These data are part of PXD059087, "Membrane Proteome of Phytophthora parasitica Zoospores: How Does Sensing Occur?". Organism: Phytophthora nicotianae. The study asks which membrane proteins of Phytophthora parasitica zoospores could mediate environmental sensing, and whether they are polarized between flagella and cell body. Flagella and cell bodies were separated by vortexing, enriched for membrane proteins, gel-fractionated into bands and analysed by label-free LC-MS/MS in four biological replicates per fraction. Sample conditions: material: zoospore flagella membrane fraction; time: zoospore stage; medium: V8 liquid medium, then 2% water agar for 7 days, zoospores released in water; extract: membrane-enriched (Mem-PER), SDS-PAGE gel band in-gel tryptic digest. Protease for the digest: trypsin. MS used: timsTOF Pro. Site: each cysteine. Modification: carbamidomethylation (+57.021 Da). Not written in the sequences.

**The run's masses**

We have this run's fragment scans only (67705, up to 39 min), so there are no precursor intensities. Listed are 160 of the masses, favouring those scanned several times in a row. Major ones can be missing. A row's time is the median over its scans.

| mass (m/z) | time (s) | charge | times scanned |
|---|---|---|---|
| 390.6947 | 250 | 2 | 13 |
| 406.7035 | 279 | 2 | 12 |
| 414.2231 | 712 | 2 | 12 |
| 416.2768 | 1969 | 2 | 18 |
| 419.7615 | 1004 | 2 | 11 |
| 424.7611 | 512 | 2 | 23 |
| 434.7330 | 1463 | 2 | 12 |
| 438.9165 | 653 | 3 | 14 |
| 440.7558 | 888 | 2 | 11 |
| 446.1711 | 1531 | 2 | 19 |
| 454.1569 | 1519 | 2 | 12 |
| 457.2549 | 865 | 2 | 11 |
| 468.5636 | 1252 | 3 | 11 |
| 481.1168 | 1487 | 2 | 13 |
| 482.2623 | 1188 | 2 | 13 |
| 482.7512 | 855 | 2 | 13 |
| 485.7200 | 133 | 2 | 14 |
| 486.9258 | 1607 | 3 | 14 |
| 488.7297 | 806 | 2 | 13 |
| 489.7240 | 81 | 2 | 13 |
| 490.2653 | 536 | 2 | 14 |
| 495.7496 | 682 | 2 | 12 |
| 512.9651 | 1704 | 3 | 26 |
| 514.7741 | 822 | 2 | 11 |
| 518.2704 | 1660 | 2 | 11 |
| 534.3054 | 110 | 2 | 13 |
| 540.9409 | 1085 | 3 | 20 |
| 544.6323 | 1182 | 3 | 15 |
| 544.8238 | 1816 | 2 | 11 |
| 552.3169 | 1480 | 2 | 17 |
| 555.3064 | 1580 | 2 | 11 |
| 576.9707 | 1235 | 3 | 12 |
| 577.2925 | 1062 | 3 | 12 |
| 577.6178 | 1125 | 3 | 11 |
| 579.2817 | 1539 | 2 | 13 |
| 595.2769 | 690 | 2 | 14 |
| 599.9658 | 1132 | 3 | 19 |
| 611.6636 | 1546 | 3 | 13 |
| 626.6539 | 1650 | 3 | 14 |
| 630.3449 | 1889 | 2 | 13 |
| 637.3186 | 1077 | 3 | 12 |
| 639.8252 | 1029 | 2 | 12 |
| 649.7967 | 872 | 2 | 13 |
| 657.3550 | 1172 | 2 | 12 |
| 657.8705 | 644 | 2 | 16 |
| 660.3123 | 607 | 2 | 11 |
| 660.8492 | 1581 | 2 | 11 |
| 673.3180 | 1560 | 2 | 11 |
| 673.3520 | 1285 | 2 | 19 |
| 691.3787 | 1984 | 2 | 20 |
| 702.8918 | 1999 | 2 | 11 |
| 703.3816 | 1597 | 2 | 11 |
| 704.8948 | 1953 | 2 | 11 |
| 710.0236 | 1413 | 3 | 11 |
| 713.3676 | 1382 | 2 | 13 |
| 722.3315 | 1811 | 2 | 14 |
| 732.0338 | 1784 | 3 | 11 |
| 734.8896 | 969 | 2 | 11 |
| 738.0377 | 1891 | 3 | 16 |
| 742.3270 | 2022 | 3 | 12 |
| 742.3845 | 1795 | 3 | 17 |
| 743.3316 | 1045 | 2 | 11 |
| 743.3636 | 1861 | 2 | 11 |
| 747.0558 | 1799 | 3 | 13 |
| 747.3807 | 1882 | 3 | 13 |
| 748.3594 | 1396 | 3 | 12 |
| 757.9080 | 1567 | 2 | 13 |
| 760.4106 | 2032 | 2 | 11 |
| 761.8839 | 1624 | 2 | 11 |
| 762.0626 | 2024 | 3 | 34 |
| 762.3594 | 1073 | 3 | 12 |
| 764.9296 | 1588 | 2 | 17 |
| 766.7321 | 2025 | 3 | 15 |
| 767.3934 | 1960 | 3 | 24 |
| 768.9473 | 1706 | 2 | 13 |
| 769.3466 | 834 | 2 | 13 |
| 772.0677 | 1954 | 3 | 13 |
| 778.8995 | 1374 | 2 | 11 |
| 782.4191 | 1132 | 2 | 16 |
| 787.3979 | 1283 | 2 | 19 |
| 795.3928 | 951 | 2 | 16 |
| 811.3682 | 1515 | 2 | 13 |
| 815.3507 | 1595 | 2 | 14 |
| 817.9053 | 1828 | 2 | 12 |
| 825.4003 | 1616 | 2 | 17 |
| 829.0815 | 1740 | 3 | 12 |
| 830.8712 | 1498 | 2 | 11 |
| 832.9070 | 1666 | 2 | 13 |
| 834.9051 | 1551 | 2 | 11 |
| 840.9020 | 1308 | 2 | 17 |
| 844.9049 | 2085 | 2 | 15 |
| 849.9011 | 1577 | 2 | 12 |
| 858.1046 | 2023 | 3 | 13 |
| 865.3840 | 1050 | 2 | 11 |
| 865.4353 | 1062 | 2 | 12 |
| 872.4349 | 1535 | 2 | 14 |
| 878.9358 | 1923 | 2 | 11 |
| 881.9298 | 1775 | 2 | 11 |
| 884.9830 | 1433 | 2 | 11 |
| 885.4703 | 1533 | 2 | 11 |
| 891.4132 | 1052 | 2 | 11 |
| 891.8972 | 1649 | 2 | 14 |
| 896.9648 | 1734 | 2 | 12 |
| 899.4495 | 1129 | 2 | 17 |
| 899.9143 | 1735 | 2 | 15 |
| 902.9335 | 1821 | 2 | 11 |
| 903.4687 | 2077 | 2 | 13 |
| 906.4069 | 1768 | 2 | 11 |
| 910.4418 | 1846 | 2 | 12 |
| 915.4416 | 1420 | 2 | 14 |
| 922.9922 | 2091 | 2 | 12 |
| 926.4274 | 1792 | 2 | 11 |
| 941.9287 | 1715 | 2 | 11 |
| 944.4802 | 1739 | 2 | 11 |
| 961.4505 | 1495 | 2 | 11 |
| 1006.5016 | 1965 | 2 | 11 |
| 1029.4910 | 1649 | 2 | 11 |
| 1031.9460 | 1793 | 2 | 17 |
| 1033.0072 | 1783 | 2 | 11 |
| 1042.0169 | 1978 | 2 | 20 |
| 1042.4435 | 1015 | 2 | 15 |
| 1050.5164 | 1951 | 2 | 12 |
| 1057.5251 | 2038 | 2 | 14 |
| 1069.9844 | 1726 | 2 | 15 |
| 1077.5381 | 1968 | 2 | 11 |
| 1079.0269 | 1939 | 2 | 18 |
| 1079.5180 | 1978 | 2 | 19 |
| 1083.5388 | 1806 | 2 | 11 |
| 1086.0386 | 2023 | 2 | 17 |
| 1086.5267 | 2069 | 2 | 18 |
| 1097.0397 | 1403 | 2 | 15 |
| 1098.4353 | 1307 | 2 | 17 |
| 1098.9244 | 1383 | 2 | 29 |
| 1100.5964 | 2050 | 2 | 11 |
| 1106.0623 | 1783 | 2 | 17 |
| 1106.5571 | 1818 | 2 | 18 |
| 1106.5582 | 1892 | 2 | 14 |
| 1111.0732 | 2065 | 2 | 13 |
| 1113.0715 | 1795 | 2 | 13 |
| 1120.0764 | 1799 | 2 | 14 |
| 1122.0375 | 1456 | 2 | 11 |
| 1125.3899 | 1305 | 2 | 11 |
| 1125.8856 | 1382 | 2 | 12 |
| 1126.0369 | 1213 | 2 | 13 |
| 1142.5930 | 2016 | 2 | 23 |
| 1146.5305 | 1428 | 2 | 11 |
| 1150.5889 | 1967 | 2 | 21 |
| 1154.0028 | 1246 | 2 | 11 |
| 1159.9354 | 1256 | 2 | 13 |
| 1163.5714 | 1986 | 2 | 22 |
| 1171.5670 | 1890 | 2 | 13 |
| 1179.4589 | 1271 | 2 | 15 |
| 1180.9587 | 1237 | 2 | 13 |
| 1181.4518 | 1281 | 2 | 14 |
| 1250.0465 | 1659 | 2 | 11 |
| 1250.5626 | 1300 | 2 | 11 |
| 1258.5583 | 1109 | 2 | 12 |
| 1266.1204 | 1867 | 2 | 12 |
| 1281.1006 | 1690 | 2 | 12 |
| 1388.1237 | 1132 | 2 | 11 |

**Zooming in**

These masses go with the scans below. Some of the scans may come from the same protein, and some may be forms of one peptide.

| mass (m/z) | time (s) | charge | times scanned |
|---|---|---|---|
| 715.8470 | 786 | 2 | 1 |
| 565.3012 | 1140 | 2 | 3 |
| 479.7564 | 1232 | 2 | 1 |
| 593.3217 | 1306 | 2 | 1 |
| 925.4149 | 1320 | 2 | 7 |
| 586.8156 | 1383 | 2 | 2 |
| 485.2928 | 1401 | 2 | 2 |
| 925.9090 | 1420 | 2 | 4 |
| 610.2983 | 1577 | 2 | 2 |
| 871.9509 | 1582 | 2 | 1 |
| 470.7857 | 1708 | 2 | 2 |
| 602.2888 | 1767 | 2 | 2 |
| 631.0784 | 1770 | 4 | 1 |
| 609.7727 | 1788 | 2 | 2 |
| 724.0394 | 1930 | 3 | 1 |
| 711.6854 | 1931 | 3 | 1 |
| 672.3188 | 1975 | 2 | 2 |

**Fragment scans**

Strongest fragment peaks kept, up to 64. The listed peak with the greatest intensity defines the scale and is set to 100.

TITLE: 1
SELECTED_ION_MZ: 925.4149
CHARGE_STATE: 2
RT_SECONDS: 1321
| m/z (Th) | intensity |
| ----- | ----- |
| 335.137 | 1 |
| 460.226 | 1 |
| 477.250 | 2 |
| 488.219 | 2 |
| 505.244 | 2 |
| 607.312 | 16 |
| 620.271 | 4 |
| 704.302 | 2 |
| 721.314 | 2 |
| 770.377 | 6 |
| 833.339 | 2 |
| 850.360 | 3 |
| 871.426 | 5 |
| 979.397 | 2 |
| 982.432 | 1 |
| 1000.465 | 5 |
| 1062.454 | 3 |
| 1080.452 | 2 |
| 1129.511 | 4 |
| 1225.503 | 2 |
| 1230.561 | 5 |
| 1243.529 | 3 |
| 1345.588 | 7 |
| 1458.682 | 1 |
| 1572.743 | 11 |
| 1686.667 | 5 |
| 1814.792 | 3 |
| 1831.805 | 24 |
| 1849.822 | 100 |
Candidates:
#1 YNGGLDTEETYPYEAK [99%]
Source protein: Uncharacterized protein (AM588_10007454, A0A0W8DP33)
Marked peaks:
- b3, 335.137
- a5, 477.250
- b5-NH3, 488.219
- b5, 505.244
- y5, 607.312
- b6, 620.271
- b7, 721.314
- y6, 770.377
- b8-NH3, 833.339
- b8, 850.360
- y7, 871.426
- b9, 979.397
- y8, 1000.465
- b10, 1080.452
- y9, 1129.511
- b11-H2O, 1225.503
- y10, 1230.561
- b11, 1243.529
- y11, 1345.588
- y12, 1458.682
- precursor, 1849.822

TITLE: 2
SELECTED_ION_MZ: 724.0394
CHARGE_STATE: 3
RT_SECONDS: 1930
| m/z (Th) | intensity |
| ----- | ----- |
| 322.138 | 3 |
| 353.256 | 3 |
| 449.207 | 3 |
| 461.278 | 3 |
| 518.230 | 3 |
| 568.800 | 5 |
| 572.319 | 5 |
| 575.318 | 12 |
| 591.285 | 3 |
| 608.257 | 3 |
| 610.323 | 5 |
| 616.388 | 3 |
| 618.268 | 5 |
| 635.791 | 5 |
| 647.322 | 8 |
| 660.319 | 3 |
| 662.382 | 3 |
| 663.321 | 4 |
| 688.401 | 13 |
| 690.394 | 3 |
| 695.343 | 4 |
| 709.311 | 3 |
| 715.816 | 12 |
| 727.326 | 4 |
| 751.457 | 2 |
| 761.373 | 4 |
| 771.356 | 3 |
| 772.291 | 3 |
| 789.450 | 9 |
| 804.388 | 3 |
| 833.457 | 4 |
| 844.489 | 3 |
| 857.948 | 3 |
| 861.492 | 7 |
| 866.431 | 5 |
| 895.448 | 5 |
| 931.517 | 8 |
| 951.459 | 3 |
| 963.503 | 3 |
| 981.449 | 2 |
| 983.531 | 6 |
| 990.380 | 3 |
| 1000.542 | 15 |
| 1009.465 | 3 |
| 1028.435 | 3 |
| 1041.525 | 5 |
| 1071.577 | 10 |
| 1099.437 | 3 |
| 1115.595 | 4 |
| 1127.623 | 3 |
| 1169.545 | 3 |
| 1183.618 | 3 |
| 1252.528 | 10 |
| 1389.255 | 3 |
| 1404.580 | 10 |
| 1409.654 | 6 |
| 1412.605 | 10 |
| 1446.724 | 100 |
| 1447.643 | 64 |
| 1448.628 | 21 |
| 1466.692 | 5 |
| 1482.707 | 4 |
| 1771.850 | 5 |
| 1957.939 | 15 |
Candidates:
#1 IVPAPTEETDDAAATLATDIR [90%]
Source protein: Dynein light intermediate chain (AM587_10005506, W2JS65)
Marked peaks:
- y5, 575.318
- y6, 688.401
- y7, 789.450
- y9, 931.517
- b15, 1482.707
- y17-H2O, 1771.850
- y19, 1957.939

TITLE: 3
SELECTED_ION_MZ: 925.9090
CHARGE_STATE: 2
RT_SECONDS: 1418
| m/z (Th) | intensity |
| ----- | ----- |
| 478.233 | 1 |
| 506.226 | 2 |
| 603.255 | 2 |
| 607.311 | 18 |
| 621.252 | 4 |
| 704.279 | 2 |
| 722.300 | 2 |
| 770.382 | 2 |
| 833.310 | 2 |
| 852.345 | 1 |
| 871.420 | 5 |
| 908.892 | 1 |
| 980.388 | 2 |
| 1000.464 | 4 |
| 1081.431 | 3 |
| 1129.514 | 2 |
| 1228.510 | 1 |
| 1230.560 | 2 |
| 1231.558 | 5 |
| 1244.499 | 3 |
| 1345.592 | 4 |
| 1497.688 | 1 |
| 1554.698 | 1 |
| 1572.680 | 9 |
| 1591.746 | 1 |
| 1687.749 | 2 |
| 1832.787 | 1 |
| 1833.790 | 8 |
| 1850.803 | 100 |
Relative to scan 1, this peptide measures about 0.99 Da heavier. Shared peaks include that scan's y5, y6, y7, y8, y9, y10 and y11. Moved by the same mass: scan 1's b5 to 506.226, b6 to 621.252, b7 to 722.300, b9 to 980.388, b10 to 1081.431.
Candidates:
#1 YN(deam)GGLDTEETYPYEAK [95%]
Source protein: Uncharacterized protein (AM588_10007454, A0A0W8DP33)
Marked peaks:
- a5, 478.233
- b5, 506.226
- y5, 607.311
- b6, 621.252
- b7-H2O, 704.279
- b7, 722.300
- y6, 770.382
- y7, 871.420
- b9, 980.388
- y8, 1000.464
- b10, 1081.431
- y9, 1129.514
- y10, 1230.560
- b11, 1244.499
- y11, 1345.592
- y13-H2O, 1497.688
- y14-H2O, 1554.698
- y15, 1687.749
- precursor, 1850.803

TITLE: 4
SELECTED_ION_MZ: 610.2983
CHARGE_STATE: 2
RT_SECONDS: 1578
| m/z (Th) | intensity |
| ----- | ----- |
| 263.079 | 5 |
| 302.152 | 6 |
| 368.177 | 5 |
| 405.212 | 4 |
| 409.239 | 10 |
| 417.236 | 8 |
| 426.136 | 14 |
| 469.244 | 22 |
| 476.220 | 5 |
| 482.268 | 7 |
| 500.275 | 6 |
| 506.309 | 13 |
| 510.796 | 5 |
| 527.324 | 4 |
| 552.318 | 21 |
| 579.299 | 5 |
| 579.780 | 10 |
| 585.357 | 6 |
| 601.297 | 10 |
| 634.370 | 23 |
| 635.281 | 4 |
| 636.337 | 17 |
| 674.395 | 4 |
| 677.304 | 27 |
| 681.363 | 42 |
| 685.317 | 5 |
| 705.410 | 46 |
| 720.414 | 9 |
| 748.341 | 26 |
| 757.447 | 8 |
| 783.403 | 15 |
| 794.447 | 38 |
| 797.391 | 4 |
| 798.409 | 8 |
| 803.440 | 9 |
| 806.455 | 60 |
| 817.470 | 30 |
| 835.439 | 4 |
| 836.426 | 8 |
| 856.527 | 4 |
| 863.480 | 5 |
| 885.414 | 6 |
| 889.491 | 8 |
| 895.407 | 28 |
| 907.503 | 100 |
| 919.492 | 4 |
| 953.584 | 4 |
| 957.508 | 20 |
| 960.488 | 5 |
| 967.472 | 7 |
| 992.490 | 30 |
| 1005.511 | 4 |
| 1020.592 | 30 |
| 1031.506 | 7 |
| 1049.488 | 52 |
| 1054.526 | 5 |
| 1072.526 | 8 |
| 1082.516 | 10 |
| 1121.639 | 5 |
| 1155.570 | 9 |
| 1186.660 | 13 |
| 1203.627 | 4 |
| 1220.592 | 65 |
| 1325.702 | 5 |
Candidates:
#1 M(ox)DYIEYTLR [90%]
Source protein: Dynein light intermediate chain (AM587_10005506, W2JS65)
Marked peaks:
- b3, 426.136
- y4, 552.318
- y5, 681.363
- y6, 794.447
- y7, 957.508
- y8-H2O, 1054.526

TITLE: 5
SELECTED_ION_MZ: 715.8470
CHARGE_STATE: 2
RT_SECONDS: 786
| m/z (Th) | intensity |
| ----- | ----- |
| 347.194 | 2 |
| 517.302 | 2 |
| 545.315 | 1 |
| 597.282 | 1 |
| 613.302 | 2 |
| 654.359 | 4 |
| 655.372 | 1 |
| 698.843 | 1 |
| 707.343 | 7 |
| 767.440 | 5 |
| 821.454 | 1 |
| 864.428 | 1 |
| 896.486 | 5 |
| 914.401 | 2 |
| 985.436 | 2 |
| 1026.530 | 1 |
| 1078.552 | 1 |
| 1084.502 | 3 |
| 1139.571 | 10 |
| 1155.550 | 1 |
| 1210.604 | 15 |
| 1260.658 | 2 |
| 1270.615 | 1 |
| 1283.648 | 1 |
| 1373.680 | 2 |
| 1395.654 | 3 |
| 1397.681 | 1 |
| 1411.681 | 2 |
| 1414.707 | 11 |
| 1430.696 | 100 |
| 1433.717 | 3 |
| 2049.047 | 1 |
Candidates:
#1 GYANEELHAVAEK [99%]
Source protein: ABC transporter A family member 1 (AM587_10016420, A0A0W8AZE9)
Marked peaks:
- y3, 347.194
- y5, 517.302
- y11-NH3(2+), 597.282
- y6, 654.359
- precursor-NH3(2+), 707.343
- y7, 767.440
- y8, 896.486
- b8, 914.401
- b9, 985.436
- b10, 1084.502
- y10, 1139.571
- b11, 1155.550
- y11, 1210.604
- y12, 1373.680
- precursor, 1430.696

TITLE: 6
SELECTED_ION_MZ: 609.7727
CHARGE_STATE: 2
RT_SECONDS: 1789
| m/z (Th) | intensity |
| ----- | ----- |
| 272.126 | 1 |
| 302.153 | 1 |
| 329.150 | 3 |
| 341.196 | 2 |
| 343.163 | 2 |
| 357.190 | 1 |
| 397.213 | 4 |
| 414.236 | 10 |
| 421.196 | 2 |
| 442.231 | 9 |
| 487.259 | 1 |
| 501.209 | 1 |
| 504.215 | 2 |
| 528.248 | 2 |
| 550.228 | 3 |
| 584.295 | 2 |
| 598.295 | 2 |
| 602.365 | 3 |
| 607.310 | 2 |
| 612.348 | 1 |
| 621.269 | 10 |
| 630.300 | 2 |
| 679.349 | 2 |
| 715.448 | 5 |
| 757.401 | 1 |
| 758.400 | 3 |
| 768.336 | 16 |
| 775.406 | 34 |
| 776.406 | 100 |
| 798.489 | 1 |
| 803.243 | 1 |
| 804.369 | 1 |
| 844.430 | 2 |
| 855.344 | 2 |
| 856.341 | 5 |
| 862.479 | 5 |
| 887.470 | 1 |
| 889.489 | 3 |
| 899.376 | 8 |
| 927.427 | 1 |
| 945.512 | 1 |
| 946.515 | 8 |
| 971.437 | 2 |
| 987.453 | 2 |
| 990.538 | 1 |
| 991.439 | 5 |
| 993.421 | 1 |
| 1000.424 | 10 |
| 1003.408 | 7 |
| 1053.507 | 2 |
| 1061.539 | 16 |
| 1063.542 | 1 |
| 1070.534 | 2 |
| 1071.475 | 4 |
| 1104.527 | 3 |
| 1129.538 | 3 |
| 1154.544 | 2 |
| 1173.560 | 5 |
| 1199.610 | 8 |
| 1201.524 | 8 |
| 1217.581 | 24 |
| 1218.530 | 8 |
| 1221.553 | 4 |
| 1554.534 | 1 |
Candidates:
#1 FATMFAEMDR [90%]
Source protein: ABC transporter A family member 1 (AM587_10016420, A0A0W8AZE9)
Marked peaks:
- b3-H2O, 302.153
- y4, 550.228
- y5, 621.269
- y6, 768.336
- y7, 899.376
- y8, 1000.424
- precursor, 1218.530
Likely interfering peptide: GVDGIPALDMTK/2 at m/z 608.82, with b3 272.126, b5 442.231, y5 607.310, y7 775.406, y9 945.512

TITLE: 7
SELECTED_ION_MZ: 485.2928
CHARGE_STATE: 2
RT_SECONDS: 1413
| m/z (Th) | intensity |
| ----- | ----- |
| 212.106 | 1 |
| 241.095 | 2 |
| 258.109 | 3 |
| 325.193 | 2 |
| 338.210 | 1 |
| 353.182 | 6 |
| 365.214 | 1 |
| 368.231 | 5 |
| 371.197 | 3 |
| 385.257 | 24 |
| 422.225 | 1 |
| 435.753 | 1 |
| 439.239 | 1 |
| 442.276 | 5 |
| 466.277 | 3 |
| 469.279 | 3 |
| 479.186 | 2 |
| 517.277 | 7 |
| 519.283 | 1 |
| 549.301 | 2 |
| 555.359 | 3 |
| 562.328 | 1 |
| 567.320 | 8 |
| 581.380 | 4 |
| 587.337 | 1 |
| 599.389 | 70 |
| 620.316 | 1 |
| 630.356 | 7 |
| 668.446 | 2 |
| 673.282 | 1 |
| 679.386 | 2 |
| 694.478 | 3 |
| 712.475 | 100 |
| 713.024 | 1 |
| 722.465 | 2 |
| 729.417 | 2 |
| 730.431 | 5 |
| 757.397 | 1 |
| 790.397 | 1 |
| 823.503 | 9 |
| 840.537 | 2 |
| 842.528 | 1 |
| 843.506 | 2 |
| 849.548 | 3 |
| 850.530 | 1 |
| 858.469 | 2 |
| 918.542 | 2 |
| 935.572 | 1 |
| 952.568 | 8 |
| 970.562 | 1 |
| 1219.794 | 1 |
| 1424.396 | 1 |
Candidates:
#1 EQLLTPLR [99%]
Source protein: ABC transporter A family member 1 (AM587_10016420, A0A0W8AZE9)
Marked peaks:
- b2, 258.109
- b3-H2O, 353.182
- y3-NH3, 368.231
- b3, 371.197
- y3, 385.257
- y4-NH3, 469.279
- b5-H2O, 567.320
- y5-H2O, 581.380
- y5, 599.389
- y6, 712.475
- y7-NH3, 823.503
- y7, 840.537

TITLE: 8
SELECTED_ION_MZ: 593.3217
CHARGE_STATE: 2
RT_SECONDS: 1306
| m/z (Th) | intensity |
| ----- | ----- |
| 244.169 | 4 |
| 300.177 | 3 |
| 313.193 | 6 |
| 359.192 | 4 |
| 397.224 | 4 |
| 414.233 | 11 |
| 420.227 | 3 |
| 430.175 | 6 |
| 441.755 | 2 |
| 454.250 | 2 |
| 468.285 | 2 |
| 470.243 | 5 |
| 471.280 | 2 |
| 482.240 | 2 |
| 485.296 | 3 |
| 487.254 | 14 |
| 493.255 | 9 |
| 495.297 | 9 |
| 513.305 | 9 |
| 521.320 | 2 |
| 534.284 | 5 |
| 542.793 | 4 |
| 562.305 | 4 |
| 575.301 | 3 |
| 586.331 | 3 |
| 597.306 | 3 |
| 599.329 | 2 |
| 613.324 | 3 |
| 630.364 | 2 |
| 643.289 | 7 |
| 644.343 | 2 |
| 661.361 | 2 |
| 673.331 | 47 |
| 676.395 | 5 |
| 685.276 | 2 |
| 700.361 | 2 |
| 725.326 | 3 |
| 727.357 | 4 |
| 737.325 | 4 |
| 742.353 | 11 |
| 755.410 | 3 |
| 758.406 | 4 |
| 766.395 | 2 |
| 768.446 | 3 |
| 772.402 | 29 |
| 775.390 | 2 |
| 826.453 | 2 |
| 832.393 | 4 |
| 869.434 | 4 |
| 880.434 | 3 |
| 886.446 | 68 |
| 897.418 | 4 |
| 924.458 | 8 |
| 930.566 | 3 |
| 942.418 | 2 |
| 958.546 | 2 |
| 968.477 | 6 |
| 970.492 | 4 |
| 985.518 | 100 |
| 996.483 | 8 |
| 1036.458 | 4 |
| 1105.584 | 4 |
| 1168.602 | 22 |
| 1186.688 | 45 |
Candidates:
#1 TVVNVWQDPK [99%]
Source protein: Tyrosinase copper-binding domain-containing protein (L917_02739, W2LV84)
Marked peaks:
- y2, 244.169
- y3, 359.192
- b4, 414.233
- internal WQD, 430.175
- y4, 487.254
- y8(2+), 493.255
- b5-H2O, 495.297
- b5, 513.305
- y9-NH3(2+), 534.284
- y9(2+), 542.793
- y5, 673.331
- y6, 772.402
- y7, 886.446
- b8-H2O, 924.458
- y8-NH3, 968.477
- y8, 985.518

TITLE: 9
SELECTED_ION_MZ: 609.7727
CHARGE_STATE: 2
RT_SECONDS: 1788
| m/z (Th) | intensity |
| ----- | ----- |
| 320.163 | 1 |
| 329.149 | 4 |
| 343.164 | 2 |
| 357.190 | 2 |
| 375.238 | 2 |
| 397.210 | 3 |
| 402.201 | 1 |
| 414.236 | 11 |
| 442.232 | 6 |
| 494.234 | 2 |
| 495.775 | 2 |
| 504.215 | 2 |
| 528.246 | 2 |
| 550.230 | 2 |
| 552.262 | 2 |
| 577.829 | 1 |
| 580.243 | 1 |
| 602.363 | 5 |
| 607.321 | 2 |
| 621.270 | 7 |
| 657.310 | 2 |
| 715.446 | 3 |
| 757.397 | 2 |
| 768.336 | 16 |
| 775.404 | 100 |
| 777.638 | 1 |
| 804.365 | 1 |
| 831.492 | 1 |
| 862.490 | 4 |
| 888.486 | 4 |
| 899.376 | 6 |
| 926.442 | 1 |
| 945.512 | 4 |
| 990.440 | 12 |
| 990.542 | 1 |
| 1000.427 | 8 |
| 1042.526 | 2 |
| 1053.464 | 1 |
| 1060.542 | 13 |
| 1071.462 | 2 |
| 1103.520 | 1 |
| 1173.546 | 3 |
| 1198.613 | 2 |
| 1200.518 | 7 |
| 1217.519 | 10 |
Same precursor as scan 6 and at about the same time. Shared peaks include scan 6's y4, y5, y6, y7 and y8.
Candidates:
#1 FATMFAEMDR [99%]
Source protein: ABC transporter A family member 1 (AM587_10016420, A0A0W8AZE9)
Marked peaks:
- b3, 320.163
- y4, 550.230
- y5, 621.270
- y6, 768.336
- y7, 899.376
- y8, 1000.427
- y9, 1071.462
Likely interfering peptide: GVDGIPALDMTK/2 at m/z 608.82, with b4 329.149, b5 442.232, y7 775.404, y8 888.486, y9 945.512, y10 1060.542

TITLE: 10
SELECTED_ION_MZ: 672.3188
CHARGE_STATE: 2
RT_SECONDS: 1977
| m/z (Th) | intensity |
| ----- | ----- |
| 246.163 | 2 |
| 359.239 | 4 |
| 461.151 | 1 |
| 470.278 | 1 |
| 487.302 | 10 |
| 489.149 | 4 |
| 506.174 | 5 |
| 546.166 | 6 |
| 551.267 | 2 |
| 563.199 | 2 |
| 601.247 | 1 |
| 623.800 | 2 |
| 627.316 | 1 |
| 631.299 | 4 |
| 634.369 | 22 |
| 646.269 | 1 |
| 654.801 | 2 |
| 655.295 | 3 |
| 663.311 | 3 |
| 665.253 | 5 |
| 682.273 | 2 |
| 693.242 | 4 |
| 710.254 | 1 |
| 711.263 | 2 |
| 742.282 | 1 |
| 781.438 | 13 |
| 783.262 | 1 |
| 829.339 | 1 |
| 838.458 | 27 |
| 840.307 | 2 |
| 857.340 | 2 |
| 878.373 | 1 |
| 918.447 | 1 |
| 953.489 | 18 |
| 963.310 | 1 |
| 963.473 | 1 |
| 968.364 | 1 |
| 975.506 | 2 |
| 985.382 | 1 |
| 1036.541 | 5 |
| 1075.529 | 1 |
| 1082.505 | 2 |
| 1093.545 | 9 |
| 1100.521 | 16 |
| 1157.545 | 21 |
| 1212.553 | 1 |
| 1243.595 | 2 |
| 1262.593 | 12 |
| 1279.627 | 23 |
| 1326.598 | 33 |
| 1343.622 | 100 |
Candidates:
#1 WGM(ox)DGFFQIAR [99%]
Source protein: Uncharacterized protein (AM588_10007454, A0A0W8DP33)
Marked peaks:
- y3, 359.239
- y4-NH3, 470.278
- y4, 487.302
- b4, 506.174
- b5, 563.199
- y5, 634.369
- precursor-H2O(2+), 663.311
- b6, 710.254
- y6, 781.438
- a7, 829.339
- y7, 838.458
- b7, 857.340
- y8, 953.489
- b8-NH3, 968.364
- b8, 985.382
- y9-H2O, 1082.505
- y10-CH4SO, 1093.545
- y9, 1100.521
- y10, 1157.545
- precursor, 1343.622

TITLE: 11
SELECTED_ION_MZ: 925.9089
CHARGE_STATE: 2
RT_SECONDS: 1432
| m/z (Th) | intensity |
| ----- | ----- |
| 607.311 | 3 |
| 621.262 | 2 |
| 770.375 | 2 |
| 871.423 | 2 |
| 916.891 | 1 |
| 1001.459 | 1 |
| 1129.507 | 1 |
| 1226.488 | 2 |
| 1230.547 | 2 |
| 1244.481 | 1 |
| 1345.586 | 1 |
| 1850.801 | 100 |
Same precursor as scan 3 and at about the same time. Shared peaks include scan 3's y5, y6, y7, y9, y10 and y11.
Candidates:
#1 YN(deam)GGLDTEETYPYEAK [85%]
Source protein: Uncharacterized protein (AM588_10007454, A0A0W8DP33)
Marked peaks:
- y5, 607.311
- y6, 770.375
- y7, 871.423
- precursor-H2O(2+), 916.891
- y9, 1129.507
- b11-H2O, 1226.488
- y10, 1230.547
- y11, 1345.586
- precursor, 1850.801

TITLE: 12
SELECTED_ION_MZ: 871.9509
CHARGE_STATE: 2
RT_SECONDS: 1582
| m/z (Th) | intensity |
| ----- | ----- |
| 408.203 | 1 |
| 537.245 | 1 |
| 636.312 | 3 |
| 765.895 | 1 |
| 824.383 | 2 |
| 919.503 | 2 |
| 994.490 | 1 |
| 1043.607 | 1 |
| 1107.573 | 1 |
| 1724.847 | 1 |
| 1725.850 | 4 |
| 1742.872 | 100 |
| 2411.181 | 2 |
Candidates:
#1 DVNHAVLAVGYGVEDGK [90%]
Source protein: Uncharacterized protein (AM588_10007454, A0A0W8DP33)
Marked peaks:
- b5, 537.245
- b6, 636.312
- y8, 824.383
- b9, 919.503
- y10, 994.490
- y11, 1107.573
- precursor, 1742.872

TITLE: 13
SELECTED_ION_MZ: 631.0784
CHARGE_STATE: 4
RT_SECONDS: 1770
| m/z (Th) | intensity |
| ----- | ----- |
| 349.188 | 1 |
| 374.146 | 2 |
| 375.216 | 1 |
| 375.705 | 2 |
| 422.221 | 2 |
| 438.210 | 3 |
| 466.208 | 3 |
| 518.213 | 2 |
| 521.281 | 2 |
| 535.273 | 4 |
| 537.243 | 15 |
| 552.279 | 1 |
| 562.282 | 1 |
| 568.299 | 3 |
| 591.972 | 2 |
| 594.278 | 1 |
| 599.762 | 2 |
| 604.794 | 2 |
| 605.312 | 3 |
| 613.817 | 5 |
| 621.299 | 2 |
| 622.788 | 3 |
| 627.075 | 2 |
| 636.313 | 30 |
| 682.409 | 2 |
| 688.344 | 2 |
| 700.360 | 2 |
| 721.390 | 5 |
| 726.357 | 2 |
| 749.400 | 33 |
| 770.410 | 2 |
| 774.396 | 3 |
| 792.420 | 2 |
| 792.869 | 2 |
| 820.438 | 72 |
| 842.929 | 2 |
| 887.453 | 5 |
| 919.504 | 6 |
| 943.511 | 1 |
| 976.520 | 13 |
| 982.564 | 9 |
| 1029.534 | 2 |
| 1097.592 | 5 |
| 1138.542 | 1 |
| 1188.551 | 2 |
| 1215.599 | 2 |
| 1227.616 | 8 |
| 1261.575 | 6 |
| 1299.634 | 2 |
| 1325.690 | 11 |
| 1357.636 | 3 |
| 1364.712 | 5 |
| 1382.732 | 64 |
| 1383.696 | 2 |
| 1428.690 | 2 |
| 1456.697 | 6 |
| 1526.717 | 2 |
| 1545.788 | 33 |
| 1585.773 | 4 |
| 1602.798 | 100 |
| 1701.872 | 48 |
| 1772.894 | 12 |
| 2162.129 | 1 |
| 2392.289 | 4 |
Relative to scan 12, this peptide measures about 778.40 Da heavier. Recurring here: that scan's b5, b6 and b9. Moved by the same mass: that scan's y8 to 1602.798 (y14 here), y10 to 1772.894 (y16 here).
Candidates:
#1 DVNHAVLAVGYGVEDGKDHWIVK [99%]
Source protein: Uncharacterized protein (AM588_10007454, A0A0W8DP33)
Marked peaks:
- internal VNHA, 422.221
- a4, 438.210
- b4, 466.208
- b5, 537.243
- y10-NH3(2+), 605.312
- y10(2+), 613.817
- b6, 636.313
- y5, 682.409
- b7, 749.400
- b8, 820.438
- y15-NH3(2+), 842.929
- b9, 919.504
- y17(2+), 943.511
- b10, 976.520
- y8, 982.564
- y9, 1097.592
- b21(2+), 1138.542
- y11, 1325.690
- y12-H2O, 1364.712
- y12, 1382.732
- y13, 1545.788
- y14-NH3, 1585.773
- y14, 1602.798
- y15, 1701.872
- y16, 1772.894

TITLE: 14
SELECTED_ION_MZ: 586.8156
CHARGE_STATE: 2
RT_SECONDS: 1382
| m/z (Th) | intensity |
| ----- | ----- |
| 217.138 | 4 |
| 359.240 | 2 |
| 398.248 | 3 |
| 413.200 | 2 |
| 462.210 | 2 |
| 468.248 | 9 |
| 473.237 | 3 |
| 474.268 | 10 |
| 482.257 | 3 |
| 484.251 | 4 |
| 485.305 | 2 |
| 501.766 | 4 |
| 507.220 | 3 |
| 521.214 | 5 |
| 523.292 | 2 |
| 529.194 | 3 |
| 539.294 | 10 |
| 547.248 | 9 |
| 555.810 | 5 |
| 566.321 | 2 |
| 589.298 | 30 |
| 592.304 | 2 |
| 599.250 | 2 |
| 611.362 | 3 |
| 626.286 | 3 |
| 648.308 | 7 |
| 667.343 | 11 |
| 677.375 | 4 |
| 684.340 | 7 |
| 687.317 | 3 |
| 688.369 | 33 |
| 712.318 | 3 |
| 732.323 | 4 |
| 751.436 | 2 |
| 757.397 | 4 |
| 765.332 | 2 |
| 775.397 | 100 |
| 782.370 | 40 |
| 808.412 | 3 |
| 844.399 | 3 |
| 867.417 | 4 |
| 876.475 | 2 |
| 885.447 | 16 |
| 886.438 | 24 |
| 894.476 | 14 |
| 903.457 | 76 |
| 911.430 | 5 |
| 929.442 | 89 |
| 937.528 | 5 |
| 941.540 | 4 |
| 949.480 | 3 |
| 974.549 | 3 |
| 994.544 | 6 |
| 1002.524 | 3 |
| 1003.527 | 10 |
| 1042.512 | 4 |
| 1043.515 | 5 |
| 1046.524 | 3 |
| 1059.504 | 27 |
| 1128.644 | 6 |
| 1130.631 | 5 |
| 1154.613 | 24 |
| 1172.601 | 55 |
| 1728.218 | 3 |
Candidates:
#1 LGVQSVDDAIR [99%]
Source protein: ABC transporter A family member 1 (AM587_10016420, A0A0W8AZE9)
Marked peaks:
- y3, 359.240
- b5-NH3, 468.248
- y4, 474.268
- y9(2+), 501.766
- y5, 589.298
- y6, 688.369
- y7, 775.397
- b9-H2O, 867.417
- y8, 903.457
- y9, 1002.524
- y10-NH3, 1042.512
- y10-NH3 M+1, 1043.515

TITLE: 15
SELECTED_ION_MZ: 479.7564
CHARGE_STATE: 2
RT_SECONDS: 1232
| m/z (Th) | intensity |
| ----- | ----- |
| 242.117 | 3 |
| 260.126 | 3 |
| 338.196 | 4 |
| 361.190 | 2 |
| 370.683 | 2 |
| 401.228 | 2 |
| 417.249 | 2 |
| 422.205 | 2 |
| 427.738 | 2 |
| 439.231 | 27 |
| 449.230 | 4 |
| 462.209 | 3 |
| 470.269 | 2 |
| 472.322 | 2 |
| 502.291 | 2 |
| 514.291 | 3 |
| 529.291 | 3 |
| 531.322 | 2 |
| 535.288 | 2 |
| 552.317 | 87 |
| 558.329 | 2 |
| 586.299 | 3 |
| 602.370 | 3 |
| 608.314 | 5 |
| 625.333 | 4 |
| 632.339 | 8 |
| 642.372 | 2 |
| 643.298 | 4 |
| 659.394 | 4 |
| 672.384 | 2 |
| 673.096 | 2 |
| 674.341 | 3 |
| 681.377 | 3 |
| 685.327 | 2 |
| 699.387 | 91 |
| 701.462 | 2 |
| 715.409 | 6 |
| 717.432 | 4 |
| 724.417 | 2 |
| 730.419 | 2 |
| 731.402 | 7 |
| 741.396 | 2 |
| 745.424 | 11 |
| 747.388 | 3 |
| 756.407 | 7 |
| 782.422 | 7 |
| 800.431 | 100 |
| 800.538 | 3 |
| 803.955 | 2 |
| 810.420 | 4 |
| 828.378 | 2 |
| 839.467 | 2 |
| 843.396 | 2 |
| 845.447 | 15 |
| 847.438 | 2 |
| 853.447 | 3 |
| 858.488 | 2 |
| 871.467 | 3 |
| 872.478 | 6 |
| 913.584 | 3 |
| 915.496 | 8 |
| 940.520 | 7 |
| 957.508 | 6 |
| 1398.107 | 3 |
Candidates: no reliable match

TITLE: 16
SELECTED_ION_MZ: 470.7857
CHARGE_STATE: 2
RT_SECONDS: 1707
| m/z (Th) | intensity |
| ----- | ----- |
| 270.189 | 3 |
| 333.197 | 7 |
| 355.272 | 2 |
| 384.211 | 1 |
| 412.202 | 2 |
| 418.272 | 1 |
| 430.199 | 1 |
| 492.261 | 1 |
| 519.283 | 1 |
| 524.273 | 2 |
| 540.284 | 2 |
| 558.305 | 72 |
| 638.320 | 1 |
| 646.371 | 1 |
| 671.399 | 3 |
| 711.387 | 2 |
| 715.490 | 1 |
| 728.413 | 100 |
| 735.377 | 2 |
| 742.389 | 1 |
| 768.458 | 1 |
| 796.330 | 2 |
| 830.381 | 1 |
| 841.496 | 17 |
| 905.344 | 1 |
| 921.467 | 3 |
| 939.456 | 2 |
Candidates:
#1 VIGIPQWK [99%]
Source protein: Tyrosinase copper-binding domain-containing protein (L917_02739, W2LV84)
Marked peaks:
- y2, 333.197
- internal PQW, 412.202
- y4, 558.305
- y5, 671.399
- y6-NH3, 711.387
- y6, 728.413
- y7, 841.496

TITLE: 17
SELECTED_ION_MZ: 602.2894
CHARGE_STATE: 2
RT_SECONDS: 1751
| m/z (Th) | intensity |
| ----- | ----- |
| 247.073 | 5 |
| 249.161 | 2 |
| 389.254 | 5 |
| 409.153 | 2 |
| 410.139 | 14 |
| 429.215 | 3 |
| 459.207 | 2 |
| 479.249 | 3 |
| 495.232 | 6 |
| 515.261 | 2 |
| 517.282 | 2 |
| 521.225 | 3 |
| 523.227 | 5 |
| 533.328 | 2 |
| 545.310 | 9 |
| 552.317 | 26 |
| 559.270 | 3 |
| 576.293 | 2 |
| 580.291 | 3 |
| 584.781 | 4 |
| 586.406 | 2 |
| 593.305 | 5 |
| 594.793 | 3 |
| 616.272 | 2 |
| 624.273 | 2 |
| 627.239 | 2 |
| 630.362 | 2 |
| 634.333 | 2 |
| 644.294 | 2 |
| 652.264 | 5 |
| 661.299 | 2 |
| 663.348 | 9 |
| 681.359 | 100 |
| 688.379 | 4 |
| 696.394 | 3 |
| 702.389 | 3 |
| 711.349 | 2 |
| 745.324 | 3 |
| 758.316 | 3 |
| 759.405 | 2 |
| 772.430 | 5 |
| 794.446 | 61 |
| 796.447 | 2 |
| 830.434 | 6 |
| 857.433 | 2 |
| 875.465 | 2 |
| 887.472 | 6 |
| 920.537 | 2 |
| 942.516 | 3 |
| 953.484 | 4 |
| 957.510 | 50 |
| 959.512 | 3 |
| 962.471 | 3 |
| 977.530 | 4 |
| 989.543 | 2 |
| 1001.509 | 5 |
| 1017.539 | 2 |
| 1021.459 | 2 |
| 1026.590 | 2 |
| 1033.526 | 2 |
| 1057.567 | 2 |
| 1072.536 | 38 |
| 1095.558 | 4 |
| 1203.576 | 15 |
Compared with scan 4, this peptide measures about 16.02 Da lighter. Recurring here: scan 4's y4, y5, y6 and y7.
Candidates:
#1 MDYIEYTLR [99%]
Source protein: Dynein light intermediate chain (AM587_10005506, W2JS65)
Marked peaks:
- b2, 247.073
- y3, 389.254
- b3, 410.139
- a4, 495.232
- internal DYIE, 521.225
- b4, 523.227
- y4, 552.317
- a5, 624.273
- b5, 652.264
- y5-H2O, 663.348
- y5, 681.359
- y6, 794.446
- y7, 957.510
- y8, 1072.536
- precursor, 1203.576

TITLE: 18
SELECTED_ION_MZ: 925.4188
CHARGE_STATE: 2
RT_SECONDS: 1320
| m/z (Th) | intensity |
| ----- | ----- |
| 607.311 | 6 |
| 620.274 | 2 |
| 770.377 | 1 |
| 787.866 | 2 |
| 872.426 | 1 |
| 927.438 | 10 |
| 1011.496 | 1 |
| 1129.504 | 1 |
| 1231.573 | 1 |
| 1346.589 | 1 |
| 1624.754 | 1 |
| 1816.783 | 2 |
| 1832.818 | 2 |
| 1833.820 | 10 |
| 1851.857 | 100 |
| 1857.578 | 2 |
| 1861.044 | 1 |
Same precursor as scan 1 and at about the same time. Recurring here: that scan's b6, y5, y6 and y9.
Candidates:
#1 YNGGLDTEETYPYEAK [90%]
Source protein: Uncharacterized protein (AM588_10007454, A0A0W8DP33)
Marked peaks:
- y5, 607.311
- b6, 620.274
- y6, 770.377
- y9, 1129.504

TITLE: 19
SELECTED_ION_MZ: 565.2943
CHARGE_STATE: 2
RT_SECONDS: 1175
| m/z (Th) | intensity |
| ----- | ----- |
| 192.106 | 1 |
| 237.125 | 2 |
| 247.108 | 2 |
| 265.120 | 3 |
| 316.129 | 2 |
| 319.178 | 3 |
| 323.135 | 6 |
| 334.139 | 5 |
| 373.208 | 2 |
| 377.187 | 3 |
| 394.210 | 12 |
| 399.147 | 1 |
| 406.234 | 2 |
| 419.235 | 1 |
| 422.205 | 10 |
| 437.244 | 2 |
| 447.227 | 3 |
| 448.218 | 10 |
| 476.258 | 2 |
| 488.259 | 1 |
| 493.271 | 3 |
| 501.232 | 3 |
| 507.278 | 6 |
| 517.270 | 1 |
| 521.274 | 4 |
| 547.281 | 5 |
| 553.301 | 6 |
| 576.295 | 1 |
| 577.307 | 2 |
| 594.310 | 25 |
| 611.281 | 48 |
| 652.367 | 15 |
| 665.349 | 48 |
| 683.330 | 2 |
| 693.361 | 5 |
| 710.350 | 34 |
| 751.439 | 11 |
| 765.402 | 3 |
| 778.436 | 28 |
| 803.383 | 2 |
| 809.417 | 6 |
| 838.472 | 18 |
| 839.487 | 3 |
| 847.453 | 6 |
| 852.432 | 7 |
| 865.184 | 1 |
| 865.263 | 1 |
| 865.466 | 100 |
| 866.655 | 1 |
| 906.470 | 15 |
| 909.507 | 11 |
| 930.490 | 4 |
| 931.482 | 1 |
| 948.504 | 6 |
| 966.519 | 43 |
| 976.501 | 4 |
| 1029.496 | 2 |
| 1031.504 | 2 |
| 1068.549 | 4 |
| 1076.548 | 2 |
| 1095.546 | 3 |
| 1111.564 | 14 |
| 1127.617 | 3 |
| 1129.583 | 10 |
Candidates:
#1 YGASVVFTSAK [90%]
Source protein: Dynein light intermediate chain (AM587_10005506, W2JS65)
Marked peaks:
- y4, 406.234
- y5, 553.301
- b6, 577.307
- y6, 652.367
- y7, 751.439
- y8, 838.472
- y9, 909.507
- y10-H2O, 948.504
- y10, 966.519

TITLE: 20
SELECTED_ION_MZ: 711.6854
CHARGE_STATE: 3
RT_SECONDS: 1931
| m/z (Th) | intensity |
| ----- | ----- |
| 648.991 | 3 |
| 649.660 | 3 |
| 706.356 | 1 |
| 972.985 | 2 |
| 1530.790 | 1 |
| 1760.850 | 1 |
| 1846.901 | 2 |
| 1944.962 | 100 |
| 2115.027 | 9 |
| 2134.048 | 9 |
Candidates:
#1 STPSETADETHAVDTLLAFK [60%]
Source protein: Dynein light intermediate chain (AM587_10005506, W2JS65), if the peptide is right
Marked peaks:
- y18(3+), 648.991
- y18(2+), 972.985
- y14, 1530.790
- y16, 1760.850
- y18, 1944.962

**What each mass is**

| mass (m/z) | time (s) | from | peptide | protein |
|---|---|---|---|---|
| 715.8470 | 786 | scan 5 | GYANEELHAVAEK | ABC transporter A family member 1 (A0A0W8AZE9) |
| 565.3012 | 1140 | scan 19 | YGASVVFTSAK | Dynein light intermediate chain (W2JS65) |
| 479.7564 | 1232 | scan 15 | unknown | - |
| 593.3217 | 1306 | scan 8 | TVVNVWQDPK | Tyrosinase copper-binding domain-containing protein (W2LV84) |
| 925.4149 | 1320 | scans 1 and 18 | YNGGLDTEETYPYEAK | Uncharacterized protein (A0A0W8DP33) |
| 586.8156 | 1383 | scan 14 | LGVQSVDDAIR | ABC transporter A family member 1 (A0A0W8AZE9) |
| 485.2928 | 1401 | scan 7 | EQLLTPLR | ABC transporter A family member 1 (A0A0W8AZE9) |
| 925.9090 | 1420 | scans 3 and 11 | YN(deam)GGLDTEETYPYEAK | Uncharacterized protein (A0A0W8DP33) |
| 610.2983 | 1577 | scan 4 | M(ox)DYIEYTLR | Dynein light intermediate chain (W2JS65) |
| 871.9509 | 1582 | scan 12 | DVNHAVLAVGYGVEDGK | Uncharacterized protein (A0A0W8DP33) |
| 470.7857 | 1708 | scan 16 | VIGIPQWK | Tyrosinase copper-binding domain-containing protein (W2LV84) |
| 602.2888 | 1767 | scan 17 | MDYIEYTLR | Dynein light intermediate chain (W2JS65) |
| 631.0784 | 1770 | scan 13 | DVNHAVLAVGYGVEDGKDHWIVK | Uncharacterized protein (A0A0W8DP33) |
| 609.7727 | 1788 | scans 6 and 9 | FATMFAEMDR | ABC transporter A family member 1 (A0A0W8AZE9) |
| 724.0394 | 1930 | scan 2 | IVPAPTEETDDAAATLATDIR | Dynein light intermediate chain (W2JS65) |
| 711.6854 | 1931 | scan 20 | STPSETADETHAVDTLLAFK (uncertain) | Dynein light intermediate chain (W2JS65), if the peptide is right |
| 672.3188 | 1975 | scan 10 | WGM(ox)DGFFQIAR | Uncharacterized protein (A0A0W8DP33) |

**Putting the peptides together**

- Scans 1, 3, 10, 11, 12, 13 and 18: 4 peptides of Uncharacterized protein (AM588_10007454, A0A0W8DP33). These scans cover residues 268-283, 351-373 and 380-390 of its 407 residues.
- Scans 2, 4, 17 and 19: 3 peptides of Dynein light intermediate chain (AM587_10005506, W2JS65). These scans cover residues 223-231, 237-247 and 314-334 of its 435 residues. Scan 20 may belong here too.
- Scans 5, 6, 7, 9 and 14: 4 peptides of ABC transporter A family member 1 (AM587_10016420, A0A0W8AZE9). These scans cover residues 123-133, 396-403, 803-815 and 975-984 of its 1945 residues.
- Scans 8 and 16: 2 peptides of Tyrosinase copper-binding domain-containing protein (L917_02739, W2LV84). These scans cover residues 322-331 and 489-496 of its 544 residues.